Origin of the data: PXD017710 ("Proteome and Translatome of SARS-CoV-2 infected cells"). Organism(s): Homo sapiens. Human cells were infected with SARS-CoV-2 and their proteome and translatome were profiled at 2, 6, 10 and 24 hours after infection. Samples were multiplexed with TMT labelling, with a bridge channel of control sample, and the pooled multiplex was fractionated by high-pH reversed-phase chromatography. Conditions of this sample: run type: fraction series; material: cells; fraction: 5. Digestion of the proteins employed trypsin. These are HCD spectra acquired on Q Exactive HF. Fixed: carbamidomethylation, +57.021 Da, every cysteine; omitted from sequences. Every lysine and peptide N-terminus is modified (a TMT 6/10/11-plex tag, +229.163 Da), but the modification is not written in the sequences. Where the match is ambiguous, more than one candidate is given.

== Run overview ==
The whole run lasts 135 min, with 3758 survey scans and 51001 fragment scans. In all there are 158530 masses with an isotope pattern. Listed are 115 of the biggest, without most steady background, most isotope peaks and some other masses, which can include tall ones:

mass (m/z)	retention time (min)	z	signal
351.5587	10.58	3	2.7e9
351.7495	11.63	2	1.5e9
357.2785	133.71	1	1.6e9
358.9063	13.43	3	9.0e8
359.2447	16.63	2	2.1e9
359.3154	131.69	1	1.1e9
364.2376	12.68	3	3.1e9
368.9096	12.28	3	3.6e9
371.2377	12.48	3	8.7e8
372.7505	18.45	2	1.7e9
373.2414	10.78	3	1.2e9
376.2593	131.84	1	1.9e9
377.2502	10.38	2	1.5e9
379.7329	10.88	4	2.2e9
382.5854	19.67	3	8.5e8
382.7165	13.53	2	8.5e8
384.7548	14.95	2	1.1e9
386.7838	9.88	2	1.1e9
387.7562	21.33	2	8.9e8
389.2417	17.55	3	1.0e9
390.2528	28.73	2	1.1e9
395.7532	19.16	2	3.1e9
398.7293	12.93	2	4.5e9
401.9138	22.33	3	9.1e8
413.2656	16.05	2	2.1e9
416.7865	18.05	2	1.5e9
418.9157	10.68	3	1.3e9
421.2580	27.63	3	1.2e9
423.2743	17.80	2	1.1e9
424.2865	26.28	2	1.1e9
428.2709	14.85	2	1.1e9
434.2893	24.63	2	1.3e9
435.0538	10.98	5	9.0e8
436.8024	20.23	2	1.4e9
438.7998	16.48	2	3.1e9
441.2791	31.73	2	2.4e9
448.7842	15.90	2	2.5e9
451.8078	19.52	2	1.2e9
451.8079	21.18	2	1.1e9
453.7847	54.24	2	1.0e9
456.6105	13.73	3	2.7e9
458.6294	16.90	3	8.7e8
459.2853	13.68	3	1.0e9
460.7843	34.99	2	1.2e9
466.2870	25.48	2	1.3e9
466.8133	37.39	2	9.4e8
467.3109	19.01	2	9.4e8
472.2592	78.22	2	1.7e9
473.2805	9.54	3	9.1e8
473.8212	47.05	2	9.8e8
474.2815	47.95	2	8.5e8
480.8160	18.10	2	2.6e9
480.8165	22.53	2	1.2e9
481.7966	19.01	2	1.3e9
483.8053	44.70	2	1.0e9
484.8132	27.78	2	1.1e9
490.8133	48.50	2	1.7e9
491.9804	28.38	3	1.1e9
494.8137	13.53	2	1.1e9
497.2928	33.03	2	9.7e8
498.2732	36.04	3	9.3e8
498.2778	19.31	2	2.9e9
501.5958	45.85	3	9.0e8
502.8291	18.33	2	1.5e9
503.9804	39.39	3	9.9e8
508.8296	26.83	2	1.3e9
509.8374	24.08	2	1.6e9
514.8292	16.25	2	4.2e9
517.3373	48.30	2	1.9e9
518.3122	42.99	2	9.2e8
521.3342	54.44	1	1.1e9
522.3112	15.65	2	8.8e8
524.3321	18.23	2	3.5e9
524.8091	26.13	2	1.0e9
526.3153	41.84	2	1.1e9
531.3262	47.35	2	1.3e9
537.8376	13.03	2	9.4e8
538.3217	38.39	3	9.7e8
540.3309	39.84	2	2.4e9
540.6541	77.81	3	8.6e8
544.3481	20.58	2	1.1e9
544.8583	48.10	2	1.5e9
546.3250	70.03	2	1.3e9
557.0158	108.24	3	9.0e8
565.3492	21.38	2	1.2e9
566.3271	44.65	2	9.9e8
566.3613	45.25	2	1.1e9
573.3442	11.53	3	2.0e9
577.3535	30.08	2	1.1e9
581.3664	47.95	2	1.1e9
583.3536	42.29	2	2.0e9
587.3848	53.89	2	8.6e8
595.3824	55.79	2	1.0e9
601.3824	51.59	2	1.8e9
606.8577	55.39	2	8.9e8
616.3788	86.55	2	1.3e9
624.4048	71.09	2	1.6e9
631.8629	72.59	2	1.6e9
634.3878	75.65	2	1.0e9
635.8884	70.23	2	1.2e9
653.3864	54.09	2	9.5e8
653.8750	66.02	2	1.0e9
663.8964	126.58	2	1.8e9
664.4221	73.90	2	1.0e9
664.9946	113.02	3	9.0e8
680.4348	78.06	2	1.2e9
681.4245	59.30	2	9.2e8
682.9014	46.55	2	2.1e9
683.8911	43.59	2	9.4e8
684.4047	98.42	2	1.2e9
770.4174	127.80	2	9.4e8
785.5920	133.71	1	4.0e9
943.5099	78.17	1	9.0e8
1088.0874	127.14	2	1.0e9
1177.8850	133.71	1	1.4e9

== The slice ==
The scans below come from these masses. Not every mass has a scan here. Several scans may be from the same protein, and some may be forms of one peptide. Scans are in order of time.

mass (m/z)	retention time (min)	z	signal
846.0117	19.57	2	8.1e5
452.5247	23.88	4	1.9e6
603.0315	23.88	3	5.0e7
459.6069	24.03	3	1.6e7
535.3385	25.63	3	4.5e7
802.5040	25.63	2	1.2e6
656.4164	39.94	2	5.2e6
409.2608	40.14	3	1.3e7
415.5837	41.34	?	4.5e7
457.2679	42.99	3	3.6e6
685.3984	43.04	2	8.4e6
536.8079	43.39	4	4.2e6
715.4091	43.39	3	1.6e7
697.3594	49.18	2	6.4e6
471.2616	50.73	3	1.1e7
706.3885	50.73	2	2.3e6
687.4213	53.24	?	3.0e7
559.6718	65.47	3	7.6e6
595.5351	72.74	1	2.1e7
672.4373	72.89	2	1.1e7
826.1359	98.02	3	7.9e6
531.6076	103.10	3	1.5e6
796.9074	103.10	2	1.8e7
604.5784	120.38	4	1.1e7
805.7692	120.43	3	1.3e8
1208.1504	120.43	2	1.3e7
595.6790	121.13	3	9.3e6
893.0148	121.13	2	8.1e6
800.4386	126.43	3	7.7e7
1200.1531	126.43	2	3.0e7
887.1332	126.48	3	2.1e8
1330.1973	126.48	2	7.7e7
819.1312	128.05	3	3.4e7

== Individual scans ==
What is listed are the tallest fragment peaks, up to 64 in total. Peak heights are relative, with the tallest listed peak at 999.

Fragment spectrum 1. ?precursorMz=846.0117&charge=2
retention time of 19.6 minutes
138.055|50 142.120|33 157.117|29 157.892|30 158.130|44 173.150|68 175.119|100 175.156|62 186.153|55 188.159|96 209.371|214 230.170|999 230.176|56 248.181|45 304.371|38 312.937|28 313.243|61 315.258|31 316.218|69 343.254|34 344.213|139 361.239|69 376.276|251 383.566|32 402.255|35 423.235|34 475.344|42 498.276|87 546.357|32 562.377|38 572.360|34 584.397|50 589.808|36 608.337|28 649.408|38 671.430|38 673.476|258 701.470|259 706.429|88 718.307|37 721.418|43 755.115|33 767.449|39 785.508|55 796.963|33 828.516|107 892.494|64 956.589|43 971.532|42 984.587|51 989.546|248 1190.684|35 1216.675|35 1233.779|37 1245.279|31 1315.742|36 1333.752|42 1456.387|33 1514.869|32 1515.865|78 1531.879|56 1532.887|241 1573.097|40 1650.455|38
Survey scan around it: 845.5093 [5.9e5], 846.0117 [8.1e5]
Best hit: NKPGEGSSVK with an M+1 precursor
Probability correct: 99%
Other possibilities: none
From: A-kinase anchor protein 7 isoforms alpha and beta (AKAP7, O43687)
Matched peaks: y1 = 376.276 | y2 = 475.344 | y3 = 562.377 | y4 = 649.408 | y5 = 706.429 | y7 = 892.494 | y8 = 989.546 | b1 = 344.213 | b2 = 701.470 | b5 = 984.587 | b8++ = 608.337 | y8-H2O = 971.532 | a1 = 316.218 | a2 = 673.476 | a5 = 956.589 | cleaved tag = 230.170

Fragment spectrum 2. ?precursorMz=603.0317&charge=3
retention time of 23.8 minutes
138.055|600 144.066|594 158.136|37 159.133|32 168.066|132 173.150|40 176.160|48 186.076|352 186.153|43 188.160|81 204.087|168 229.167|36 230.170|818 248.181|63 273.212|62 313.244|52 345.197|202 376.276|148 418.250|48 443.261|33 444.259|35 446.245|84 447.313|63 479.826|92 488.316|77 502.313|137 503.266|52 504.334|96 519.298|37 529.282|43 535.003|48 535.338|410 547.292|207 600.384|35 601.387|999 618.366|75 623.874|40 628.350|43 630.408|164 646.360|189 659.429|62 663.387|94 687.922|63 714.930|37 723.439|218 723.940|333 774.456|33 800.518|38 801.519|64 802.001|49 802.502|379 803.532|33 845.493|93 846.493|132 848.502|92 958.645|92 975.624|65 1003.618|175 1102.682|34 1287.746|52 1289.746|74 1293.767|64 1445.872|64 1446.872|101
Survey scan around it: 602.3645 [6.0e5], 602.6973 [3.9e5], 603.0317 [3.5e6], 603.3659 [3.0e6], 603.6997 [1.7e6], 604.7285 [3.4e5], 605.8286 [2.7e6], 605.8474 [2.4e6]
Best hit: DTTVKPGAK + O-linked sugar of composition HexNAc1 (+203.079 Da) (site open)
Probability correct: 90%
Other possibilities: none
From: Anterior gradient protein 2 homolog (AGR2, O95994)
Matched peaks: y1 = 376.276 | y2 = 447.313 | y3 = 504.334 | y4 = 601.387 | y5 = 958.645 | y5++ = 479.826 | y8++ = 630.408 | b1 = 345.197 | b2 = 446.245 | b3 = 547.292 | b4 = 646.360 | b5 = 1003.618 | b5++ = 502.313 | b3-H2O = 529.282 | b4-H2O = 628.350 | a2 = 418.250 | a3 = 519.298 | a4 = 618.366 | a5 = 975.624 | HexNAc fragment oxonium = 138.055 | HexNAc fragment oxonium = 144.066 | HexNAc-2H2O oxonium = 168.066 | HexNAc-H2O oxonium = 186.076 | HexNAc oxonium = 204.087 | Y0+++ = 535.338 | Y0++ = 802.502 | TTVK internal = 659.429 | cleaved tag = 230.170

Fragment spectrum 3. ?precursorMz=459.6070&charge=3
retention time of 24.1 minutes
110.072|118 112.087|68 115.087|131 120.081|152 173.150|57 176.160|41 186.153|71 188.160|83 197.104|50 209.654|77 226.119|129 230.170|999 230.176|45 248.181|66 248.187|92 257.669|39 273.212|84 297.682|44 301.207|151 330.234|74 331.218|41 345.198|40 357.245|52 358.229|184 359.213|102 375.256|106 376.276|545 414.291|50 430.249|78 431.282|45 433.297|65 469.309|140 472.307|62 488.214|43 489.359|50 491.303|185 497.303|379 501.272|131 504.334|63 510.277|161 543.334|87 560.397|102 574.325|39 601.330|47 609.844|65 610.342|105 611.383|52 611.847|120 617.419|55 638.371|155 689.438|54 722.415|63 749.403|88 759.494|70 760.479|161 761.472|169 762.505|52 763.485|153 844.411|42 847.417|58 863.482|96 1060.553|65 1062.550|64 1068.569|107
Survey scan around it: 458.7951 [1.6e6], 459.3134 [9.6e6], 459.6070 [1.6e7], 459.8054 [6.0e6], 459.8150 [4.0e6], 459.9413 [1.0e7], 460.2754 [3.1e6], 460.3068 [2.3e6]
Best hit: AGRPQFDK
Probability correct: 99%
Other possibilities: none
From: Activating signal cointegrator 1 complex subunit 3 (ASCC3, Q8N3C0)
Matched peaks: y1 = 376.276 | y2 = 491.303 | y3 = 638.371 | y5 = 863.482 | b1 = 301.207 | b2 = 358.229 | b3++ = 257.669 | b4 = 611.383 | b7++ = 501.272 | y4-NH3 = 749.403 | b3-NH3 = 497.303 | b4-NH3++ = 297.682 | b5-NH3 = 722.415 | a1 = 273.212 | a2 = 330.234 | PQFD internal = 488.214 | Imm-R-NH3 = 112.087 | Imm-F = 120.081 | cleaved tag = 230.170

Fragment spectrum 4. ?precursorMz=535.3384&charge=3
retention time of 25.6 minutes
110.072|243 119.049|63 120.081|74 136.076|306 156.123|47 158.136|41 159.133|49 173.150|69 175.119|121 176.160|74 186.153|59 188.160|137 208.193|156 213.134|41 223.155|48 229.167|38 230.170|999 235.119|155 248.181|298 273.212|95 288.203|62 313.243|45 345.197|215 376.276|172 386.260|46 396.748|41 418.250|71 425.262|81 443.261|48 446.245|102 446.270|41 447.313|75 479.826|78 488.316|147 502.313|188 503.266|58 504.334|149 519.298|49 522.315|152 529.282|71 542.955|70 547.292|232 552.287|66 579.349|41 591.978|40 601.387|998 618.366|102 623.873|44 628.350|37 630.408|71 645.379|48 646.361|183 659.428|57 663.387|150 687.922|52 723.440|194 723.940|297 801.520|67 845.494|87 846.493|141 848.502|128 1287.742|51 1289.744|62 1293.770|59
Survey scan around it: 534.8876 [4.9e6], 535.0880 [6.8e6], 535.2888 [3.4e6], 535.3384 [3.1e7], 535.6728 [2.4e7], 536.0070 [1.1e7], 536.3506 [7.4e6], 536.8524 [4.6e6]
Best hit: DTTVKPGAK
Probability correct: 99%
Other possibilities: none
From: Anterior gradient protein 2 homolog (AGR2, O95994)
Matched peaks: y1 = 376.276 | y2 = 447.313 | y3 = 504.334 | y4 = 601.387 | y5++ = 479.826 | y8++ = 630.408 | b1 = 345.197 | b2 = 446.245 | b3 = 547.292 | b4 = 646.361 | b5++ = 502.313 | b7++ = 579.349 | b3-H2O = 529.282 | b4-H2O = 628.350 | a2 = 418.250 | a3 = 519.298 | a4 = 618.366 | TTVK internal = 659.428 | cleaved tag = 230.170

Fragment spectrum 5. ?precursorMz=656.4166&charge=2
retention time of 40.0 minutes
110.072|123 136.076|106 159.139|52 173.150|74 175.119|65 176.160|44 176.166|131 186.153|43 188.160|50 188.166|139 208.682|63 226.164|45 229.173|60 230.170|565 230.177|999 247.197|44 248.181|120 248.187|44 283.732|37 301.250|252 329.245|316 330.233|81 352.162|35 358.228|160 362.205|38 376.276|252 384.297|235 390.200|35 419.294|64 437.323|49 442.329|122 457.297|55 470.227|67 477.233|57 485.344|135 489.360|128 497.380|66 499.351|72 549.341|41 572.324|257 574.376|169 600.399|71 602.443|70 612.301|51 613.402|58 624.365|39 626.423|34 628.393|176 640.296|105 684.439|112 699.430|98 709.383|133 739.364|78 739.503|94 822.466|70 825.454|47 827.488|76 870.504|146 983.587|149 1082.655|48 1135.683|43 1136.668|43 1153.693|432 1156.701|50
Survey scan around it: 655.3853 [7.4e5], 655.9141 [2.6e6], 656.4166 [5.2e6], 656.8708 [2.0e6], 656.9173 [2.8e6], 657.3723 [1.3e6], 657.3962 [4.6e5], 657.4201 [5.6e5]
Best hit: QVDHLIK with an M+1 precursor
Probability correct: 99%
Other possibilities: none
From: FAST kinase domain-containing protein 4 (TBRG4, Q969Z0)
Matched peaks: y1 = 376.276 | y2 = 489.360 | y3 = 602.443 | y4 = 739.503 | b1 = 358.228 | b2 = 457.297 | b3 = 572.324 | b4 = 709.383 | b5 = 822.466 | a1 = 330.233 | Imm-H = 110.072 | cleaved tag = 230.170

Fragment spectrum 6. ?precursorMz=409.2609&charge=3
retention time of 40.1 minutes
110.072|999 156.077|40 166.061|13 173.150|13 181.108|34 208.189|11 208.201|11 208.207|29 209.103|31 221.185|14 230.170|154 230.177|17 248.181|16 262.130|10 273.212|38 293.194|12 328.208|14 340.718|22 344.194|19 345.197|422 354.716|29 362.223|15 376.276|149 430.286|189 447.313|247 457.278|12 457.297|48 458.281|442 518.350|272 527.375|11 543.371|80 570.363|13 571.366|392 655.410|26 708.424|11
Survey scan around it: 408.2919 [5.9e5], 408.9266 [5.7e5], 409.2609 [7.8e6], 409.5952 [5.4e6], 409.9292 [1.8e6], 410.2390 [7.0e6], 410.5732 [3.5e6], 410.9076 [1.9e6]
Best hit: DILHAAK
Probability correct: 99%
Other possibilities: none
From: Activating signal cointegrator 1 complex subunit 3 (ASCC3, Q8N3C0)
Matched peaks: y1 = 376.276 | y2 = 447.313 | y3 = 518.350 | y4 = 655.410 | y4++ = 328.208 | b1 = 345.197 | b2 = 458.281 | b3 = 571.366 | b4 = 708.424 | b4++ = 354.716 | a2 = 430.286 | a3 = 543.371 | HA-CO internal = 181.108 | HA internal = 209.103 | Imm-H = 110.072 | cleaved tag = 230.170

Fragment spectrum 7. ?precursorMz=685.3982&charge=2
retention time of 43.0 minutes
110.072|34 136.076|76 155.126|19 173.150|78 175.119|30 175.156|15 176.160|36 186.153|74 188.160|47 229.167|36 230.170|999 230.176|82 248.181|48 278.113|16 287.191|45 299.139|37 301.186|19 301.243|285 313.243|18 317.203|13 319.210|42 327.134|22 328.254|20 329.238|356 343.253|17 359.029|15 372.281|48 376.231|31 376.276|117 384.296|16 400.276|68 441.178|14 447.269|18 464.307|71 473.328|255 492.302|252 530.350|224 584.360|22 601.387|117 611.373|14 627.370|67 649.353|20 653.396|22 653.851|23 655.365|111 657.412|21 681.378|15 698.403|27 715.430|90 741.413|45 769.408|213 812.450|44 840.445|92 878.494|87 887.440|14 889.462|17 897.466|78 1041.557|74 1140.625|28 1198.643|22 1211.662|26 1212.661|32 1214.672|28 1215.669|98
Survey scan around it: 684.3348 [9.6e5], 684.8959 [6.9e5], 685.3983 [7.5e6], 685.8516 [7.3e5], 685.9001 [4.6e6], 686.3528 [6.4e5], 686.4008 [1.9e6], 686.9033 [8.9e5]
Best hit: VYYNAGPK
Probability correct: 99%
Other possibilities: none
From: Protein SCO2 homolog, mitochondrial (SCO2, O43819)
Matched peaks: y1 = 376.276 | y2 = 473.328 | y3 = 530.350 | y4 = 601.387 | y5 = 715.430 | y6 = 878.494 | y7 = 1041.557 | b1 = 329.238 | b2 = 492.302 | b3 = 655.365 | b4 = 769.408 | b5 = 840.445 | b6 = 897.466 | y4-NH3 = 584.360 | y5-NH3 = 698.403 | a1 = 301.243 | a2 = 464.307 | a3 = 627.370 | a4 = 741.413 | a5 = 812.450 | YN internal = 278.113 | YY-CO internal = 299.139 | YY internal = 327.134 | YYN internal = 441.178 | Imm-Y = 136.076 | cleaved tag = 230.170

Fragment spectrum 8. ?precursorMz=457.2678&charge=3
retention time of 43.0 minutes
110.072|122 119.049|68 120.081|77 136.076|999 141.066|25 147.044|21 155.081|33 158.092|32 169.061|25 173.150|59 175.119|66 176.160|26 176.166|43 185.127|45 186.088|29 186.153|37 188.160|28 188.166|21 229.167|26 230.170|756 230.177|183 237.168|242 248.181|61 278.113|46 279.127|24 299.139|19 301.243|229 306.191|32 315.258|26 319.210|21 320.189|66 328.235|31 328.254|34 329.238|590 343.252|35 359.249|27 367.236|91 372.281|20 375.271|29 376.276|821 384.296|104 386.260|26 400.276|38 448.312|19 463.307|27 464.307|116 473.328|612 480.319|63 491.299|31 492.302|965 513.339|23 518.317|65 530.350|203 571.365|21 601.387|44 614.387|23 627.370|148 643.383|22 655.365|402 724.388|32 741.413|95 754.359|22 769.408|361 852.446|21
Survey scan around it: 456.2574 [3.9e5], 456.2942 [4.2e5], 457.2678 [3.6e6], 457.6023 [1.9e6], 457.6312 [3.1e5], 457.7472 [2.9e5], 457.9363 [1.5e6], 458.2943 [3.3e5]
The same neutral mass as scan 7, at another charge and at about the same time. Shared peaks include that scan's b1, b2, b3, b4, y1, y2, y3 and y4.
Best hit: VYYNAGPK
Probability correct: 99%
Other possibilities: none
From: Protein SCO2 homolog, mitochondrial (SCO2, O43819)
Matched peaks: y1 = 376.276 | y2 = 473.328 | y2++ = 237.168 | y3 = 530.350 | y4 = 601.387 | b1 = 329.238 | b2 = 492.302 | b3 = 655.365 | b4 = 769.408 | y1-NH3 = 359.249 | a1 = 301.243 | a2 = 464.307 | a3 = 627.370 | a4 = 741.413 | GP internal = 155.081 | NA-CO internal = 158.092 | NA internal = 186.088 | YN internal = 278.113 | Imm-Y = 136.076 | cleaved tag = 230.170

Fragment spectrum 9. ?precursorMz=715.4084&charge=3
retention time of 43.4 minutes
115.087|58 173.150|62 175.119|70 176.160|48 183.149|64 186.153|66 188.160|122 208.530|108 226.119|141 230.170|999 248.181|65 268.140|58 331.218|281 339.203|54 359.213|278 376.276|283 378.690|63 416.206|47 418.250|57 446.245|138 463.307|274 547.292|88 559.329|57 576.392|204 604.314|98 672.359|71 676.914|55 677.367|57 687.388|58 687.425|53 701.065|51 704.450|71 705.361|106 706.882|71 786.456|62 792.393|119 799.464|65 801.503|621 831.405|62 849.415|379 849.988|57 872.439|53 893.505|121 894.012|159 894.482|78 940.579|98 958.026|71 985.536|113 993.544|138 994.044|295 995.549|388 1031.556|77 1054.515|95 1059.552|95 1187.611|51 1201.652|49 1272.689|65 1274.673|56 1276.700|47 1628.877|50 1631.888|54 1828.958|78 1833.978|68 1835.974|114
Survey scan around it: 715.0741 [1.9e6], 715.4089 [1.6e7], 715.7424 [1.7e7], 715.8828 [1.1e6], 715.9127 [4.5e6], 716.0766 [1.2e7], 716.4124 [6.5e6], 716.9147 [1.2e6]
Best hit: ESTGTSGPLQRPQLSK
Probability correct: 99%
Other possibilities: none
From: Non-homologous end-joining factor 1 (NHEJ1, Q9H9Q4)
Matched peaks: y1 = 376.276 | y2 = 463.307 | y3 = 576.392 | y4 = 704.450 | y5 = 801.503 | y10++ = 676.914 | y13++ = 799.464 | y14++ = 849.988 | y15++ = 893.505 | b1 = 359.213 | b2 = 446.245 | b3 = 547.292 | b4 = 604.314 | b5 = 705.361 | b6 = 792.393 | b7 = 849.415 | b9 = 1059.552 | b10 = 1187.611 | b11++ = 672.359 | y4-NH3 = 687.425 | y6-NH3 = 940.579 | b7-H2O = 831.405 | a1 = 331.218 | a2 = 418.250 | a5 = 677.367 | a9 = 1031.556 | PQ internal = 226.119 | PLQ internal = 339.203 | cleaved tag = 230.170 | y15++ isotope = 894.012

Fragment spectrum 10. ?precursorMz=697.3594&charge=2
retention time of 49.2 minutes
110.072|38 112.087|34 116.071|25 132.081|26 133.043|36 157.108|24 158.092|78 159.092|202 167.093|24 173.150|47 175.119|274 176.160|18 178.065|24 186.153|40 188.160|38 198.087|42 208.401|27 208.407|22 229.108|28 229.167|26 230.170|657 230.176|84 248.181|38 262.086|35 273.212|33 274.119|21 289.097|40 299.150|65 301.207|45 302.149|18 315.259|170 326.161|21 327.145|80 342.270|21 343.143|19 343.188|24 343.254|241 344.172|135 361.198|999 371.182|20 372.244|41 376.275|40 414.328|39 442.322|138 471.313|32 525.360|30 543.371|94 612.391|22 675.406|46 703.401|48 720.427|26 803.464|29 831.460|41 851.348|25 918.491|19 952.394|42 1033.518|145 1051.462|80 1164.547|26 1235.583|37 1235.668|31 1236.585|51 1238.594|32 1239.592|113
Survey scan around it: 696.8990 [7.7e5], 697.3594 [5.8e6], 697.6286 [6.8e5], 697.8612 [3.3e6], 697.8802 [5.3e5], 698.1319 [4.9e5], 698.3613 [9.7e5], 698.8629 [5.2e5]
Best hit: IVTCQSDWR
Probability correct: 99%
Other possibilities: none
From: Transmembrane protein 87A (TMEM87A, Q8NBN3)
Matched peaks: y1 = 175.119 | y2 = 361.198 | y6 = 851.348 | y7 = 952.394 | y8 = 1051.462 | b1 = 343.254 | b2 = 442.322 | b3 = 543.371 | b4 = 703.401 | b5 = 831.460 | b6 = 918.491 | b7 = 1033.518 | y1-H2O = 157.108 | y1-NH3 = 158.092 | y2-H2O = 343.188 | y2-NH3 = 344.172 | b3-H2O = 525.360 | a1 = 315.259 | a2 = 414.328 | a4 = 675.406 | a5 = 803.464 | TC internal = 262.086 | CQ internal = 289.097 | Imm-R-NH3 = 112.087 | Imm-C(cam) = 133.043 | Imm-W = 159.092 | cleaved tag = 230.170

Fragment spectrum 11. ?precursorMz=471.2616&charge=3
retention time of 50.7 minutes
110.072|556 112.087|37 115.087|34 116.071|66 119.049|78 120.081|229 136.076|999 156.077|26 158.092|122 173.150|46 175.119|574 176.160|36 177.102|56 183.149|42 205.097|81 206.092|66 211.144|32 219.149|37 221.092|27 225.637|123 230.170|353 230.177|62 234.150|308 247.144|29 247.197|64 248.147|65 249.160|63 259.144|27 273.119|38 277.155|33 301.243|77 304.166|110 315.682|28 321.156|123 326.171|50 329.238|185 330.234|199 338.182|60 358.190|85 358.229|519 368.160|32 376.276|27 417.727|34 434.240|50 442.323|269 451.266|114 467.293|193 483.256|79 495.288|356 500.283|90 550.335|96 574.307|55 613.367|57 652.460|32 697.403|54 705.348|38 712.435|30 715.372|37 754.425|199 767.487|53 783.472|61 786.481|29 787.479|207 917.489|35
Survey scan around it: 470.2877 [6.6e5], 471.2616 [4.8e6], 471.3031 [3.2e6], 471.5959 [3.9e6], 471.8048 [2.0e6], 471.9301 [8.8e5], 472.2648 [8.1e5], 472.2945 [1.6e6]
Best hit: QHYGFVLYR
Probability correct: 99%
Other possibilities: none
From: Beta-galactosidase (GLB1, P16278)
Matched peaks: y1 = 175.119 | y2 = 338.182 | y3 = 451.266 | y4 = 550.335 | y5 = 697.403 | y6 = 754.425 | y7 = 917.489 | b1 = 358.229 | b2 = 495.288 | b2++ = 248.147 | b4 = 715.372 | b4++ = 358.190 | y1-NH3 = 158.092 | y2-NH3 = 321.156 | y3-NH3 = 434.240 | a1 = 330.234 | a2 = 467.293 | GF-CO internal = 177.102 | GF internal = 205.097 | FV-CO internal = 219.149 | YG internal = 221.092 | FV internal = 247.144 | LY-CO internal = 249.160 | LY internal = 277.155 | GFV internal = 304.166 | YGF internal = 368.160 | Imm-H = 110.072 | Imm-R-NH3 = 112.087 | Imm-F = 120.081 | Imm-Y = 136.076 | cleaved tag = 230.170

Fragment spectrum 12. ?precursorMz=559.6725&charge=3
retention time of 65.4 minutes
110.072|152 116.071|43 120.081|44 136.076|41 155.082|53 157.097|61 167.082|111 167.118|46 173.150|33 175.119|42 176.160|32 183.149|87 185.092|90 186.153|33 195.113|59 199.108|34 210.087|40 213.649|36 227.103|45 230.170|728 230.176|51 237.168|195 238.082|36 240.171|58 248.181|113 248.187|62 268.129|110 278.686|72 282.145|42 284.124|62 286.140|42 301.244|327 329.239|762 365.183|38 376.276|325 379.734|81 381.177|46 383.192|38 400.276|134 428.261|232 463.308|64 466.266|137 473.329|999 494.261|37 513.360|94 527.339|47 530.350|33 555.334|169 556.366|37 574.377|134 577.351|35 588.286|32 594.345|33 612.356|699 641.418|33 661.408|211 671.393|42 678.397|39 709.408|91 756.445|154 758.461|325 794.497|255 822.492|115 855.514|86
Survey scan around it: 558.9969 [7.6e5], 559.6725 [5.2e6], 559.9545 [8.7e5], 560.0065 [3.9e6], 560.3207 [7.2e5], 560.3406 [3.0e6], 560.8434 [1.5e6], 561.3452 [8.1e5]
Best hit: VPEGPIPPSTPK
Probability correct: 99%
Other possibilities: none
From: Beta-galactosidase (GLB1, P16278)
Matched peaks: y1 = 376.276 | y2 = 473.329 | y2++ = 237.168 | y3 = 574.377 | y4 = 661.408 | y5 = 758.461 | y5++ = 379.734 | y6 = 855.514 | y6++ = 428.261 | b1 = 329.239 | b3 = 555.334 | b4 = 612.356 | b5 = 709.408 | b6 = 822.492 | y3-H2O = 556.366 | y3-H2O++ = 278.686 | b4-H2O = 594.345 | a1 = 301.244 | a3 = 527.339 | a6 = 794.497 | GP internal = 155.082 | PS-CO internal = 157.097 | PS-H2O internal = 167.082 | PP-CO internal = 167.118 | PS internal = 185.092 | PP internal = 195.113 | TP internal = 199.108 | PE internal = 227.103 | PST-H2O internal = 268.129 | PPS internal = 282.145 | PEG internal = 284.124 | PST internal = 286.140 | PEGP internal = 381.177 | PPST internal = 383.192 | PEGPI internal = 494.261 | cleaved tag = 230.170

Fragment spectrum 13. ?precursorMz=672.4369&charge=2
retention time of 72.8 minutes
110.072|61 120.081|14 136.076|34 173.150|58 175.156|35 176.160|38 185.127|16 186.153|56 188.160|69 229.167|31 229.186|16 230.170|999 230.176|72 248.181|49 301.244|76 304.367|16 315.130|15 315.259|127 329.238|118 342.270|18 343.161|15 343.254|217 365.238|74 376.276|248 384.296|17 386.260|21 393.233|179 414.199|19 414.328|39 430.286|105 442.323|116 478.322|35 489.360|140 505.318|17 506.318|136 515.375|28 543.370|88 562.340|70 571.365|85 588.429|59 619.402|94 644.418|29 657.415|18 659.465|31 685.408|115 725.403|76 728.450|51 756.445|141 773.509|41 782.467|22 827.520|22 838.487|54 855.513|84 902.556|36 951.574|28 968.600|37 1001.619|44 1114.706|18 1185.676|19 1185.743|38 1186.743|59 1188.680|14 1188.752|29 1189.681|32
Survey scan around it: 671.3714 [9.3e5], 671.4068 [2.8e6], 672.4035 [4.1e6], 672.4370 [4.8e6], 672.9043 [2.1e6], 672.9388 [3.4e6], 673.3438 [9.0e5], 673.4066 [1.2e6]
Best hit: LVENAVLK
Probability correct: 99%
Other possibilities: none
From: A-kinase anchor protein 7 isoforms alpha and beta (AKAP7, O43687)
Matched peaks: y1 = 376.276 | y2 = 489.360 | y3 = 588.429 | y4 = 659.465 | y5 = 773.509 | y6 = 902.556 | y7 = 1001.619 | b1 = 343.254 | b2 = 442.323 | b3 = 571.365 | b4 = 685.408 | b5 = 756.445 | b6 = 855.513 | b7 = 968.600 | b6-NH3 = 838.487 | b7-NH3 = 951.574 | a1 = 315.259 | a2 = 414.328 | a3 = 543.370 | a4 = 657.415 | a5 = 728.450 | a6 = 827.520 | ENA internal = 315.130 | VEN internal = 343.161 | VENA internal = 414.199 | cleaved tag = 230.170
Likely also present: YLLYGEK, charge 2, m/z 672.40; its peaks: y2 = 505.318 | b2 = 506.318 | y3 = 562.340 | b3 = 619.402 | y4 = 725.403 | b4 = 782.467

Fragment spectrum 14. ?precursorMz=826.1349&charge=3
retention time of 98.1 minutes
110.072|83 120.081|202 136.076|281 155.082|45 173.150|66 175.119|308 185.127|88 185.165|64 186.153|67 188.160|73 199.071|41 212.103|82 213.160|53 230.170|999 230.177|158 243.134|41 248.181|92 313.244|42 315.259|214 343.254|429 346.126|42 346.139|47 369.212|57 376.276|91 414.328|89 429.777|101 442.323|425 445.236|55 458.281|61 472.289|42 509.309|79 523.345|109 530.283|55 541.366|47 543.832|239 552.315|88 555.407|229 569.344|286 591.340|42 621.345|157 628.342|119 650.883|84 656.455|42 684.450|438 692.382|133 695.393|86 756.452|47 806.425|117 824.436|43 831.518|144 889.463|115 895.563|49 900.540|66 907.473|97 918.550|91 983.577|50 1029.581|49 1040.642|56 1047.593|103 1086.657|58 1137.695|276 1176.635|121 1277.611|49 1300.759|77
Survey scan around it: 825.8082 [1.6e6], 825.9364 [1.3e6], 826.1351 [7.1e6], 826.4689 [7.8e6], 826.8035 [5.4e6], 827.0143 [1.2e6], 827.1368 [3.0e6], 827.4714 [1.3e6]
Best hit: LVIEFSEEYPNKPPTVR
Probability correct: 99%
Other possibilities: none
From: Ubiquitin-conjugating enzyme E2 B (UBE2B, P63146)
Matched peaks: y1 = 175.119 | y4 = 472.289 | y5 = 569.344 | y7 = 1040.642 | y8 = 1137.695 | y9 = 1300.759 | y9++ = 650.883 | b1 = 343.254 | b2 = 442.323 | b3 = 555.407 | b4 = 684.450 | b5 = 831.518 | b6 = 918.550 | b7 = 1047.593 | b8 = 1176.635 | y5-NH3 = 552.315 | b6-H2O = 900.540 | b7-H2O = 1029.581 | a1 = 315.259 | a2 = 414.328 | a4 = 656.455 | VI-CO internal = 185.165 | PN internal = 212.103 | VI internal = 213.160 | IE internal = 243.134 | SEE internal = 346.126 | Imm-F = 120.081 | Imm-Y = 136.076 | cleaved tag = 230.170

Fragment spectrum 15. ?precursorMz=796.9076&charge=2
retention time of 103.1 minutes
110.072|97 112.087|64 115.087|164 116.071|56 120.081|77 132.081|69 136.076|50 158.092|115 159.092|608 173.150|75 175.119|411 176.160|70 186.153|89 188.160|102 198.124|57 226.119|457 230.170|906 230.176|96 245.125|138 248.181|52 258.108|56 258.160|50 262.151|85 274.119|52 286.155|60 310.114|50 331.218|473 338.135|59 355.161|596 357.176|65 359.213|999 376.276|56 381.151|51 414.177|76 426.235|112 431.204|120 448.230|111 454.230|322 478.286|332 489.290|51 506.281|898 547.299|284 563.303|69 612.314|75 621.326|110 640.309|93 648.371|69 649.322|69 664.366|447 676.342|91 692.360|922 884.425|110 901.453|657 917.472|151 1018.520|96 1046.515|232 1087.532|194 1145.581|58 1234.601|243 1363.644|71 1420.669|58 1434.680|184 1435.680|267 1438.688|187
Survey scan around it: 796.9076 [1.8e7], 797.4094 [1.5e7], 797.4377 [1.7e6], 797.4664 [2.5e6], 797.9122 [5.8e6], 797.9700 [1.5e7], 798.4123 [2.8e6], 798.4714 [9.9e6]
Best hit: EFWPQEVWSR
Probability correct: 99%
Other possibilities: none
From: Squalene synthase (FDFT1, P37268)
Matched peaks: y1 = 175.119 | y2 = 262.151 | y3 = 448.230 | y4 = 547.299 | y5 = 676.342 | y7 = 901.453 | y8 = 1087.532 | y9 = 1234.601 | b1 = 359.213 | b2 = 506.281 | b3 = 692.360 | b5 = 917.472 | b6 = 1046.515 | b7 = 1145.581 | y1-NH3 = 158.092 | y2-NH3 = 245.125 | y3-NH3 = 431.204 | y7-NH3 = 884.425 | a1 = 331.218 | a2 = 478.286 | a3 = 664.366 | a6 = 1018.520 | PQ-CO internal = 198.124 | PQ internal = 226.119 | QE internal = 258.108 | VW-CO internal = 258.160 | WS internal = 274.119 | VW internal = 286.155 | PQE internal = 355.161 | QEV internal = 357.176 | PQEV internal = 454.230 | PQEVW internal = 640.309 | Imm-R-NH3 = 112.087 | Imm-F = 120.081 | Imm-W = 159.092 | cleaved tag = 230.170

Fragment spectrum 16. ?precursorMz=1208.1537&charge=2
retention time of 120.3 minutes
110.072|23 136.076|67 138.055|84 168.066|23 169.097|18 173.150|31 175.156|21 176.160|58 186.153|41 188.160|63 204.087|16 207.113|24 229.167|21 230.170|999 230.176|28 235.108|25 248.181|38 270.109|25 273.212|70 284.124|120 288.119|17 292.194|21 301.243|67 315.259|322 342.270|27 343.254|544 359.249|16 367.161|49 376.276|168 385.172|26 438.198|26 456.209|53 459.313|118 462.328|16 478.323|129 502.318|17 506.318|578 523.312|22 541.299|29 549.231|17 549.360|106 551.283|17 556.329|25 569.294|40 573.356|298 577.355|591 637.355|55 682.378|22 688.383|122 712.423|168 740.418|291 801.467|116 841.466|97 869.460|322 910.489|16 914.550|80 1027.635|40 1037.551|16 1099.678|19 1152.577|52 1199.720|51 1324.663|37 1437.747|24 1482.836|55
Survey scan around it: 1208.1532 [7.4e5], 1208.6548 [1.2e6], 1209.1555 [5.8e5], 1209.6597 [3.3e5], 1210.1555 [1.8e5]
Best hit: LYAYEPADTALLLDNM(ox)K
Probability correct: 99%
Other possibilities: none
From: Anterior gradient protein 2 homolog (AGR2, O95994)
Matched peaks: y1 = 376.276 | y2 = 523.312 | y3 = 637.355 | b1 = 343.254 | b2 = 506.318 | b3 = 577.355 | b4 = 740.418 | b5 = 869.460 | b7 = 1037.551 | b8 = 1152.577 | b10 = 1324.663 | b11 = 1437.747 | y1-NH3 = 359.249 | y2-CH4SO = 459.313 | y3-CH4SO = 573.356 | y4-CH4SO = 688.383 | y5-CH4SO = 801.467 | y6-CH4SO = 914.550 | y7-CH4SO = 1027.635 | y9-CH4SO = 1199.720 | y12-CH4SO = 1482.836 | a1 = 315.259 | a2 = 478.323 | a3 = 549.360 | a4 = 712.423 | a5 = 841.466 | PA internal = 169.097 | YA-CO internal = 207.113 | YA internal = 235.108 | ADT-H2O internal = 270.109 | PAD internal = 284.124 | ADT internal = 288.119 | PADT internal = 385.172 | PADTA internal = 456.209 | PADTAL internal = 569.294 | Imm-Y = 136.076 | cleaved tag = 230.170

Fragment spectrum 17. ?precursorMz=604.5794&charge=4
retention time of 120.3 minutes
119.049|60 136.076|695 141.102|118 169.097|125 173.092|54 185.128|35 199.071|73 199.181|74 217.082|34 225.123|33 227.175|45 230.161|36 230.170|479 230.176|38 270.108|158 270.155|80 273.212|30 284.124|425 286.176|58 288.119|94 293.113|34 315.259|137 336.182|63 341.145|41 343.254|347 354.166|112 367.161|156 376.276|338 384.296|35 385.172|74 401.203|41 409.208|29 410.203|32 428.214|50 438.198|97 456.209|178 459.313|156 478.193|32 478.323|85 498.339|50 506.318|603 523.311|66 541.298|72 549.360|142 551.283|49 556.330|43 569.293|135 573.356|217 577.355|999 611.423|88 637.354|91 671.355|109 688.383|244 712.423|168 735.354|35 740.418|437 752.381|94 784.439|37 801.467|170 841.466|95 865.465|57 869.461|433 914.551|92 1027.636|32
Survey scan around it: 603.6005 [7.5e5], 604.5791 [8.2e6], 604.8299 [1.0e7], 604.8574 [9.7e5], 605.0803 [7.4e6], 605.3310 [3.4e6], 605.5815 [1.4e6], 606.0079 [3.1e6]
The same neutral mass as scan 16, at another charge and at about the same time. Shared peaks include scan 16's b1, b2, b3, b4, b5, y1, y2 and y3.
Best hit: LYAYEPADTALLLDNM(ox)K
Probability correct: 99%
Other possibilities: none
From: Anterior gradient protein 2 homolog (AGR2, O95994)
Matched peaks: y1 = 376.276 | y2 = 523.311 | y3 = 637.354 | y4 = 752.381 | y5 = 865.465 | b1 = 343.254 | b2 = 506.318 | b3 = 577.355 | b4 = 740.418 | b5 = 869.461 | y2-CH4SO = 459.313 | y3-CH4SO = 573.356 | y4-CH4SO = 688.383 | y4-NH3 = 735.354 | y5-CH4SO = 801.467 | y6-CH4SO = 914.551 | y7-CH4SO = 1027.636 | a1 = 315.259 | a2 = 478.323 | a3 = 549.360 | a4 = 712.423 | a5 = 841.466 | PA-CO internal = 141.102 | PA internal = 169.097 | TA internal = 173.092 | AL internal = 185.128 | DT-H2O internal = 199.071 | LL-CO internal = 199.181 | DT internal = 217.082 | LL internal = 227.175 | ADT-H2O internal = 270.108 | PAD internal = 284.124 | TAL internal = 286.176 | ADT internal = 288.119 | YE internal = 293.113 | PADT internal = 385.172 | DTAL internal = 401.203 | PADTA internal = 456.209 | PADTAL internal = 569.293 | Imm-Y = 136.076 | cleaved tag = 230.170

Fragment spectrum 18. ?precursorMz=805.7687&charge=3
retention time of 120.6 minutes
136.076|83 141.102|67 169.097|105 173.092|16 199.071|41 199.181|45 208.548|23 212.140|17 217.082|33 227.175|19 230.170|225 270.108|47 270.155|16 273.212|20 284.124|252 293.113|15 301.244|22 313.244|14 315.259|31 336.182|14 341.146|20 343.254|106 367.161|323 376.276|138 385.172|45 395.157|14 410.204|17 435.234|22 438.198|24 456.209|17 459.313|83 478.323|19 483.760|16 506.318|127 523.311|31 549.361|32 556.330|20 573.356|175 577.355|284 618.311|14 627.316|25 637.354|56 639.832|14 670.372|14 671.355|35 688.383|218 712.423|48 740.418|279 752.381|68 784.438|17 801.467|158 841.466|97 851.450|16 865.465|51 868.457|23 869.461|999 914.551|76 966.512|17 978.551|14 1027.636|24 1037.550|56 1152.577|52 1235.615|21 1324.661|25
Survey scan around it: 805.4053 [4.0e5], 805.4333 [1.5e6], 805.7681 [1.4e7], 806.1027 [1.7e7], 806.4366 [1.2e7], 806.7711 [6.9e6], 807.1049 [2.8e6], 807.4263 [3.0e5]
The same neutral mass as scan 17, at another charge and at about the same time. Recurring here: that scan's b3, b4, b5, y1, y2, y3, y4 and y5.
Best hit: LYAYEPADTALLLDNM(ox)K
Probability correct: 99%
Other possibilities: none
From: Anterior gradient protein 2 homolog (AGR2, O95994)
Matched peaks: y1 = 376.276 | y2 = 523.311 | y3 = 637.354 | y4 = 752.381 | y5 = 865.465 | y6 = 978.551 | b1 = 343.254 | b2 = 506.318 | b3 = 577.355 | b4 = 740.418 | b5 = 869.461 | b6 = 966.512 | b7 = 1037.550 | b8 = 1152.577 | b10 = 1324.661 | y2-CH4SO = 459.313 | y3-CH4SO = 573.356 | y4-CH4SO = 688.383 | y5-CH4SO = 801.467 | y6-CH4SO = 914.551 | y7-CH4SO = 1027.636 | b5-H2O = 851.450 | b9-H2O = 1235.615 | a1 = 315.259 | a2 = 478.323 | a3 = 549.361 | a4 = 712.423 | a5 = 841.466 | prec-CH4SO+++ = 784.438 | PA-CO internal = 141.102 | PA internal = 169.097 | TA internal = 173.092 | DT-H2O internal = 199.071 | LL-CO internal = 199.181 | DT internal = 217.082 | LL internal = 227.175 | PAD internal = 284.124 | YE internal = 293.113 | PADT internal = 385.172 | PADTA internal = 456.209 | Imm-Y = 136.076 | cleaved tag = 230.170

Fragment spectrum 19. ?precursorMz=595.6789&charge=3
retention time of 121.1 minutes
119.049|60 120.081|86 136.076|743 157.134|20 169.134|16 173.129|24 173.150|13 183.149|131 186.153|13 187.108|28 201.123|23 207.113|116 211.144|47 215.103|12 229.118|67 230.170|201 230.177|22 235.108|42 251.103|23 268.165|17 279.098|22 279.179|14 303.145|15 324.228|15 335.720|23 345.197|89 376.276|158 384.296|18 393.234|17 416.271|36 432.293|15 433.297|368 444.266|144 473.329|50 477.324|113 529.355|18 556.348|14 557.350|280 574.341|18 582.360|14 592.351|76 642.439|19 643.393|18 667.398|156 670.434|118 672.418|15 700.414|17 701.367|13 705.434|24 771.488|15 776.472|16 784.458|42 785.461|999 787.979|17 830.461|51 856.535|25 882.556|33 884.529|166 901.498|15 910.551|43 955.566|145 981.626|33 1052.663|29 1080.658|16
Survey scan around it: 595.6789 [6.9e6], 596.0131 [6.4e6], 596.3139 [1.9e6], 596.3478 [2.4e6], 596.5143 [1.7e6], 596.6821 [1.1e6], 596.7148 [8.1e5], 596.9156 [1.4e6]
Best hit: DVLLDVAYAYGK
Probability correct: 99%
Other possibilities: none
From: FAST kinase domain-containing protein 4 (TBRG4, Q969Z0)
Matched peaks: y1 = 376.276 | y2 = 433.297 | y4 = 667.398 | y5 = 830.461 | y6 = 901.498 | b1 = 345.197 | b2 = 444.266 | b3 = 557.350 | b4 = 670.434 | b5 = 785.461 | b6 = 884.529 | b7 = 955.566 | a2 = 416.271 | a3 = 529.355 | a4 = 642.439 | a6 = 856.535 | DV-CO internal = 187.108 | LD-CO internal = 201.123 | AY-CO internal = 207.113 | DV internal = 215.103 | LD internal = 229.118 | AY internal = 235.108 | Imm-Y = 136.076 | cleaved tag = 230.170

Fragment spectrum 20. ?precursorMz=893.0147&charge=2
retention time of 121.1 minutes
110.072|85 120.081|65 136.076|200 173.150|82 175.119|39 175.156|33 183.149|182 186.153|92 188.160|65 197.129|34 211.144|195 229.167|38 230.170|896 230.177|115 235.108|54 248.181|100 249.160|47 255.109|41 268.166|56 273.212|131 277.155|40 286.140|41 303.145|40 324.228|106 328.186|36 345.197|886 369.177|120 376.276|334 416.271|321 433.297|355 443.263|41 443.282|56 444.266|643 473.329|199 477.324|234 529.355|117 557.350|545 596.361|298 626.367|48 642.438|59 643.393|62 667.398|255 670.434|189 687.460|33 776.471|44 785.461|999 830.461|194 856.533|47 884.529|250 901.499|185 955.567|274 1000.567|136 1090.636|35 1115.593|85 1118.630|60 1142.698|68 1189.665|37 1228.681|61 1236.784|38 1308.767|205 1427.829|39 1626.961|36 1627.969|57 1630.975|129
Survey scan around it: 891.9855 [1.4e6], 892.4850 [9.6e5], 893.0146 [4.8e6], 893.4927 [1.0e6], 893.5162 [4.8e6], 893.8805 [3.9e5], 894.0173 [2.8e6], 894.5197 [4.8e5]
The same neutral mass as scan 19, in a different charge state and at about the same time. The peaks in common include that scan's b5, b6, b7, y1, y2, y4, y5 and y6.
Best hit: DVLLDVAYAYGK
Probability correct: 99%
Other possibilities: none
From: FAST kinase domain-containing protein 4 (TBRG4, Q969Z0)
Matched peaks: y1 = 376.276 | y2 = 433.297 | y3 = 596.361 | y4 = 667.398 | y5 = 830.461 | y6 = 901.499 | y7 = 1000.567 | y8 = 1115.593 | y9 = 1228.681 | b1 = 345.197 | b2 = 444.266 | b3 = 557.350 | b4 = 670.434 | b5 = 785.461 | b6 = 884.529 | b7 = 955.567 | b8 = 1118.630 | b9 = 1189.665 | a2 = 416.271 | a3 = 529.355 | a4 = 642.438 | a6 = 856.533 | a8 = 1090.636 | AY internal = 235.108 | DVA internal = 286.140 | LDV internal = 328.186 | Imm-Y = 136.076 | cleaved tag = 230.170

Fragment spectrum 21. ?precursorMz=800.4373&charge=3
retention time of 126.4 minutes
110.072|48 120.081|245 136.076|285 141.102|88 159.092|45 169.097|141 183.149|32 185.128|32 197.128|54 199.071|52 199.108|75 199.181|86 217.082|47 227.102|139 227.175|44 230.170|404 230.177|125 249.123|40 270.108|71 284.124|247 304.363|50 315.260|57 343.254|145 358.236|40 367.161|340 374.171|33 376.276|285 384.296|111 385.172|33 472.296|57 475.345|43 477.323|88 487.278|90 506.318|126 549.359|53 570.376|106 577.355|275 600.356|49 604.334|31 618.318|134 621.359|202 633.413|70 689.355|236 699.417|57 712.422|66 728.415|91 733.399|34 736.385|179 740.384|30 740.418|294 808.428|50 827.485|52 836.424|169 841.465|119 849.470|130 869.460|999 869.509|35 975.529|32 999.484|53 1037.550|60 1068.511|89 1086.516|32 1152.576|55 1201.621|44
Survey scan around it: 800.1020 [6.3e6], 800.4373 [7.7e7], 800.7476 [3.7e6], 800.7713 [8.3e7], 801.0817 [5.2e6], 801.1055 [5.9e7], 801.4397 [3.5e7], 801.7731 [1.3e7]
Compared with scan 18, the neutral mass is about 15.99 Da lighter. Recurring here: that scan's b1, b2, b3, b4, b5, b7, b8 and y1. Shifted by that mass: that scan's y3 to 621.359, y4 to 736.385, y5 to 849.470.
Best hit: LYAYEPADTALLLDNMK
Probability correct: 99%
Other possibilities: none
From: Anterior gradient protein 2 homolog (AGR2, O95994)
Matched peaks: y1 = 376.276 | y3 = 621.359 | y4 = 736.385 | y5 = 849.470 | b1 = 343.254 | b2 = 506.318 | b3 = 577.355 | b4 = 740.418 | b5 = 869.460 | b7 = 1037.550 | b8 = 1152.576 | y3-NH3 = 604.334 | a1 = 315.260 | a3 = 549.359 | a4 = 712.422 | a5 = 841.465 | PA-CO internal = 141.102 | PA internal = 169.097 | AL internal = 185.128 | DT-H2O internal = 199.071 | EP-CO internal = 199.108 | LL-CO internal = 199.181 | DT internal = 217.082 | EP internal = 227.102 | LL internal = 227.175 | PAD internal = 284.124 | PADT internal = 385.172 | Imm-Y = 136.076 | cleaved tag = 230.170

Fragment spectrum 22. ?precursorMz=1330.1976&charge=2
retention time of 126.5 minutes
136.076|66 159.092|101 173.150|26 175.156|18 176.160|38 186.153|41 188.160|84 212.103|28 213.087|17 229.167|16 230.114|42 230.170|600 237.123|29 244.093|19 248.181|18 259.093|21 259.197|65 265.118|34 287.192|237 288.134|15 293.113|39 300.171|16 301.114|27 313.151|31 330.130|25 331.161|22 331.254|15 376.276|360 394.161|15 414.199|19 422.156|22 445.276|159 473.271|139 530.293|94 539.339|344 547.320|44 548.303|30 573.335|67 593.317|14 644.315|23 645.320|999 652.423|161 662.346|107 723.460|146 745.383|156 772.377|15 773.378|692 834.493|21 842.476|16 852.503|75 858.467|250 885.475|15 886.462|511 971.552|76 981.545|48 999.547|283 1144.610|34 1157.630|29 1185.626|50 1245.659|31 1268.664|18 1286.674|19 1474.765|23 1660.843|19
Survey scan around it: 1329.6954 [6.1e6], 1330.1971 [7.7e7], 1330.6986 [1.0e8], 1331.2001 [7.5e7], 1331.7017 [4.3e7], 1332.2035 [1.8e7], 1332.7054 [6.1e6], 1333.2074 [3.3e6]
Best hit: GWGDQLIWTQTYEEALYK
Probability correct: 99%
Other possibilities: none
From: Anterior gradient protein 2 homolog (AGR2, O95994)
Matched peaks: y1 = 376.276 | y2 = 539.339 | y3 = 652.423 | y4 = 723.460 | y5 = 852.503 | y6 = 981.545 | y7 = 1144.610 | y8 = 1245.659 | y10 = 1474.765 | y11 = 1660.843 | b1 = 287.192 | b2 = 473.271 | b3 = 530.293 | b4 = 645.320 | b5 = 773.378 | b6 = 886.462 | b7 = 999.547 | b8 = 1185.626 | b9 = 1286.674 | y5-H2O = 834.493 | b9-H2O = 1268.664 | a1 = 259.197 | a2 = 445.276 | a5 = 745.383 | a6 = 858.467 | a7 = 971.552 | a8 = 1157.630 | TQ-H2O internal = 212.103 | TQ internal = 230.114 | TY-CO internal = 237.123 | DQ internal = 244.093 | EE internal = 259.093 | TY internal = 265.118 | WT internal = 288.134 | YE internal = 293.113 | IW internal = 300.171 | GDQ internal = 301.114 | TQT-H2O internal = 313.151 | EEA internal = 330.130 | TQT internal = 331.161 | TYE internal = 394.161 | GDQL internal = 414.199 | YEE internal = 422.156 | Imm-Y = 136.076 | Imm-W = 159.092 | cleaved tag = 230.170

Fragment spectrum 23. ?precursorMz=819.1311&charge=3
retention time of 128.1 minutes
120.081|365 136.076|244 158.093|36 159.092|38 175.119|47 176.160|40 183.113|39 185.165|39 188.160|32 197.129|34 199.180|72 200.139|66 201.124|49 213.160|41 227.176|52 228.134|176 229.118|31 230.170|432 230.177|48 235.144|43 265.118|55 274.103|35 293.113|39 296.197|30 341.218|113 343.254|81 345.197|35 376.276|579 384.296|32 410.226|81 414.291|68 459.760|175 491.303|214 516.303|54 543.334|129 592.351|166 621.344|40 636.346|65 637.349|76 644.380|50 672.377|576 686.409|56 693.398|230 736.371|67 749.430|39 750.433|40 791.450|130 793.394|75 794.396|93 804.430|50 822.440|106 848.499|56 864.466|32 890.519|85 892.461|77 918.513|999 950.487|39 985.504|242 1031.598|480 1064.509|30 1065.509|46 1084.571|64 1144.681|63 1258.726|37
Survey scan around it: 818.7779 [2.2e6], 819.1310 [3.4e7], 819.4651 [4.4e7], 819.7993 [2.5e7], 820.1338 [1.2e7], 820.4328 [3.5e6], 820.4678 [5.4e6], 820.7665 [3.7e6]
Best hit: LAEQ(deam)FVLLNLVYETTDK
Probability correct: 99%
Other possibilities: none
From: Anterior gradient protein 2 homolog (AGR2, O95994)
Matched peaks: y1 = 376.276 | y2 = 491.303 | y3 = 592.351 | y4 = 693.398 | y5 = 822.440 | y6 = 985.504 | y7 = 1084.571 | b1 = 343.254 | b2 = 414.291 | b3 = 543.334 | b4 = 672.377 | b6 = 918.513 | b7 = 1031.598 | b8 = 1144.681 | b9 = 1258.726 | y5-H2O = 804.430 | a4 = 644.380 | a6 = 890.519 | VL-CO internal = 185.165 | LL-CO internal = 199.180 | LN-CO internal = 200.139 | VL internal = 213.160 | LL internal = 227.176 | LN internal = 228.134 | YE-CO internal = 265.118 | YE internal = 293.113 | LLN internal = 341.218 | Imm-F = 120.081 | Imm-Y = 136.076 | cleaved tag = 230.170

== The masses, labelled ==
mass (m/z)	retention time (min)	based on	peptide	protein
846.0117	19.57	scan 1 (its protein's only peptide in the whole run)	NKPGEGSSVK with an M+1 precursor	AKAP7 (rests on one peptide)
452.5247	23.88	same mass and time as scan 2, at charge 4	DTTVKPGAK with O-linked sugar of composition HexNAc1 (+203.079 Da); the site is not settled	AGR2
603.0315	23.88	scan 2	DTTVKPGAK, carrying O-linked sugar of composition HexNAc1 (+203.079 Da) at an undetermined site	AGR2
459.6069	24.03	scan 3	AGRPQFDK	ASCC3
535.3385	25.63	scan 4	DTTVKPGAK	AGR2
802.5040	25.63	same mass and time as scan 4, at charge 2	DTTVKPGAK	AGR2
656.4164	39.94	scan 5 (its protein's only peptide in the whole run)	QVDHLIK with an M+1 precursor	TBRG4 (rests on one peptide)
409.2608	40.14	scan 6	DILHAAK	ASCC3
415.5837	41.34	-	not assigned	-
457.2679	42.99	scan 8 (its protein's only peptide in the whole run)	VYYNAGPK	SCO2 (rests on one peptide)
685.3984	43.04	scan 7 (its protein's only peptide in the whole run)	VYYNAGPK	SCO2 (rests on one peptide)
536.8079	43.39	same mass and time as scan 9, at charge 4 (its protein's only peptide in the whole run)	ESTGTSGPLQRPQLSK	NHEJ1 (rests on one peptide)
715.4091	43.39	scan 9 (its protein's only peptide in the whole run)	ESTGTSGPLQRPQLSK	NHEJ1 (rests on one peptide)
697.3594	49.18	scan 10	IVTCQSDWR	TMEM87A
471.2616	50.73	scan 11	QHYGFVLYR	GLB1
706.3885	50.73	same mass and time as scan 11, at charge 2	QHYGFVLYR	GLB1
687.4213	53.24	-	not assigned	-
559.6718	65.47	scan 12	VPEGPIPPSTPK	GLB1
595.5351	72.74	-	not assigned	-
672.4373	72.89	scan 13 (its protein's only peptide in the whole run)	LVENAVLK	AKAP7 (rests on one peptide)
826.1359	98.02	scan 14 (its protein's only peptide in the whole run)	LVIEFSEEYPNKPPTVR	UBE2B (rests on one peptide)
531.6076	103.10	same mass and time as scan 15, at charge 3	EFWPQEVWSR	FDFT1
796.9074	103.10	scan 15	EFWPQEVWSR	FDFT1
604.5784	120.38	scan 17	LYAYEPADTALLLDNM(ox)K	AGR2
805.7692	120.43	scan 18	LYAYEPADTALLLDNM(ox)K	AGR2
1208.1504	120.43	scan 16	LYAYEPADTALLLDNM(ox)K	AGR2
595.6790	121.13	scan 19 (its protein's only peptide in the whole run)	DVLLDVAYAYGK	TBRG4 (rests on one peptide)
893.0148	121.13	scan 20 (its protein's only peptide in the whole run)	DVLLDVAYAYGK	TBRG4 (rests on one peptide)
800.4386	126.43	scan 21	LYAYEPADTALLLDNMK	AGR2
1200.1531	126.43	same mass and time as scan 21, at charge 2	LYAYEPADTALLLDNMK	AGR2
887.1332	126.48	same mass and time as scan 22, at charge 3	GWGDQLIWTQTYEEALYK	AGR2
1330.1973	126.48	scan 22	GWGDQLIWTQTYEEALYK	AGR2
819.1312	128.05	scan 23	LAEQ(deam)FVLLNLVYETTDK	AGR2

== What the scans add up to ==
- Scans 1 and 13: 2 peptides of A-kinase anchor protein 7 isoforms alpha and beta (AKAP7, O43687). These scans cover residues 59-66 and 79-88 of its 104 residues.
- Scans 2, 4, 16, 17, 18, 21, 22 and 23: 4 peptides of Anterior gradient protein 2 homolog (AGR2, O95994). These scans cover residues 22-30, 47-64, 100-116 and 149-165 of its 175 residues.
- Scans 3 and 6: 2 peptides of Activating signal cointegrator 1 complex subunit 3 (ASCC3, Q8N3C0). These scans cover residues 72-78 and 853-860 of its 2202 residues.
- Scans 5, 19 and 20: 2 peptides of FAST kinase domain-containing protein 4 (TBRG4, Q969Z0). These scans cover residues 71-77 and 293-304 of its 631 residues.
- Scans 11 and 12: 2 peptides of Beta-galactosidase (GLB1, P16278). These scans cover residues 360-371 and 411-419 of its 677 residues.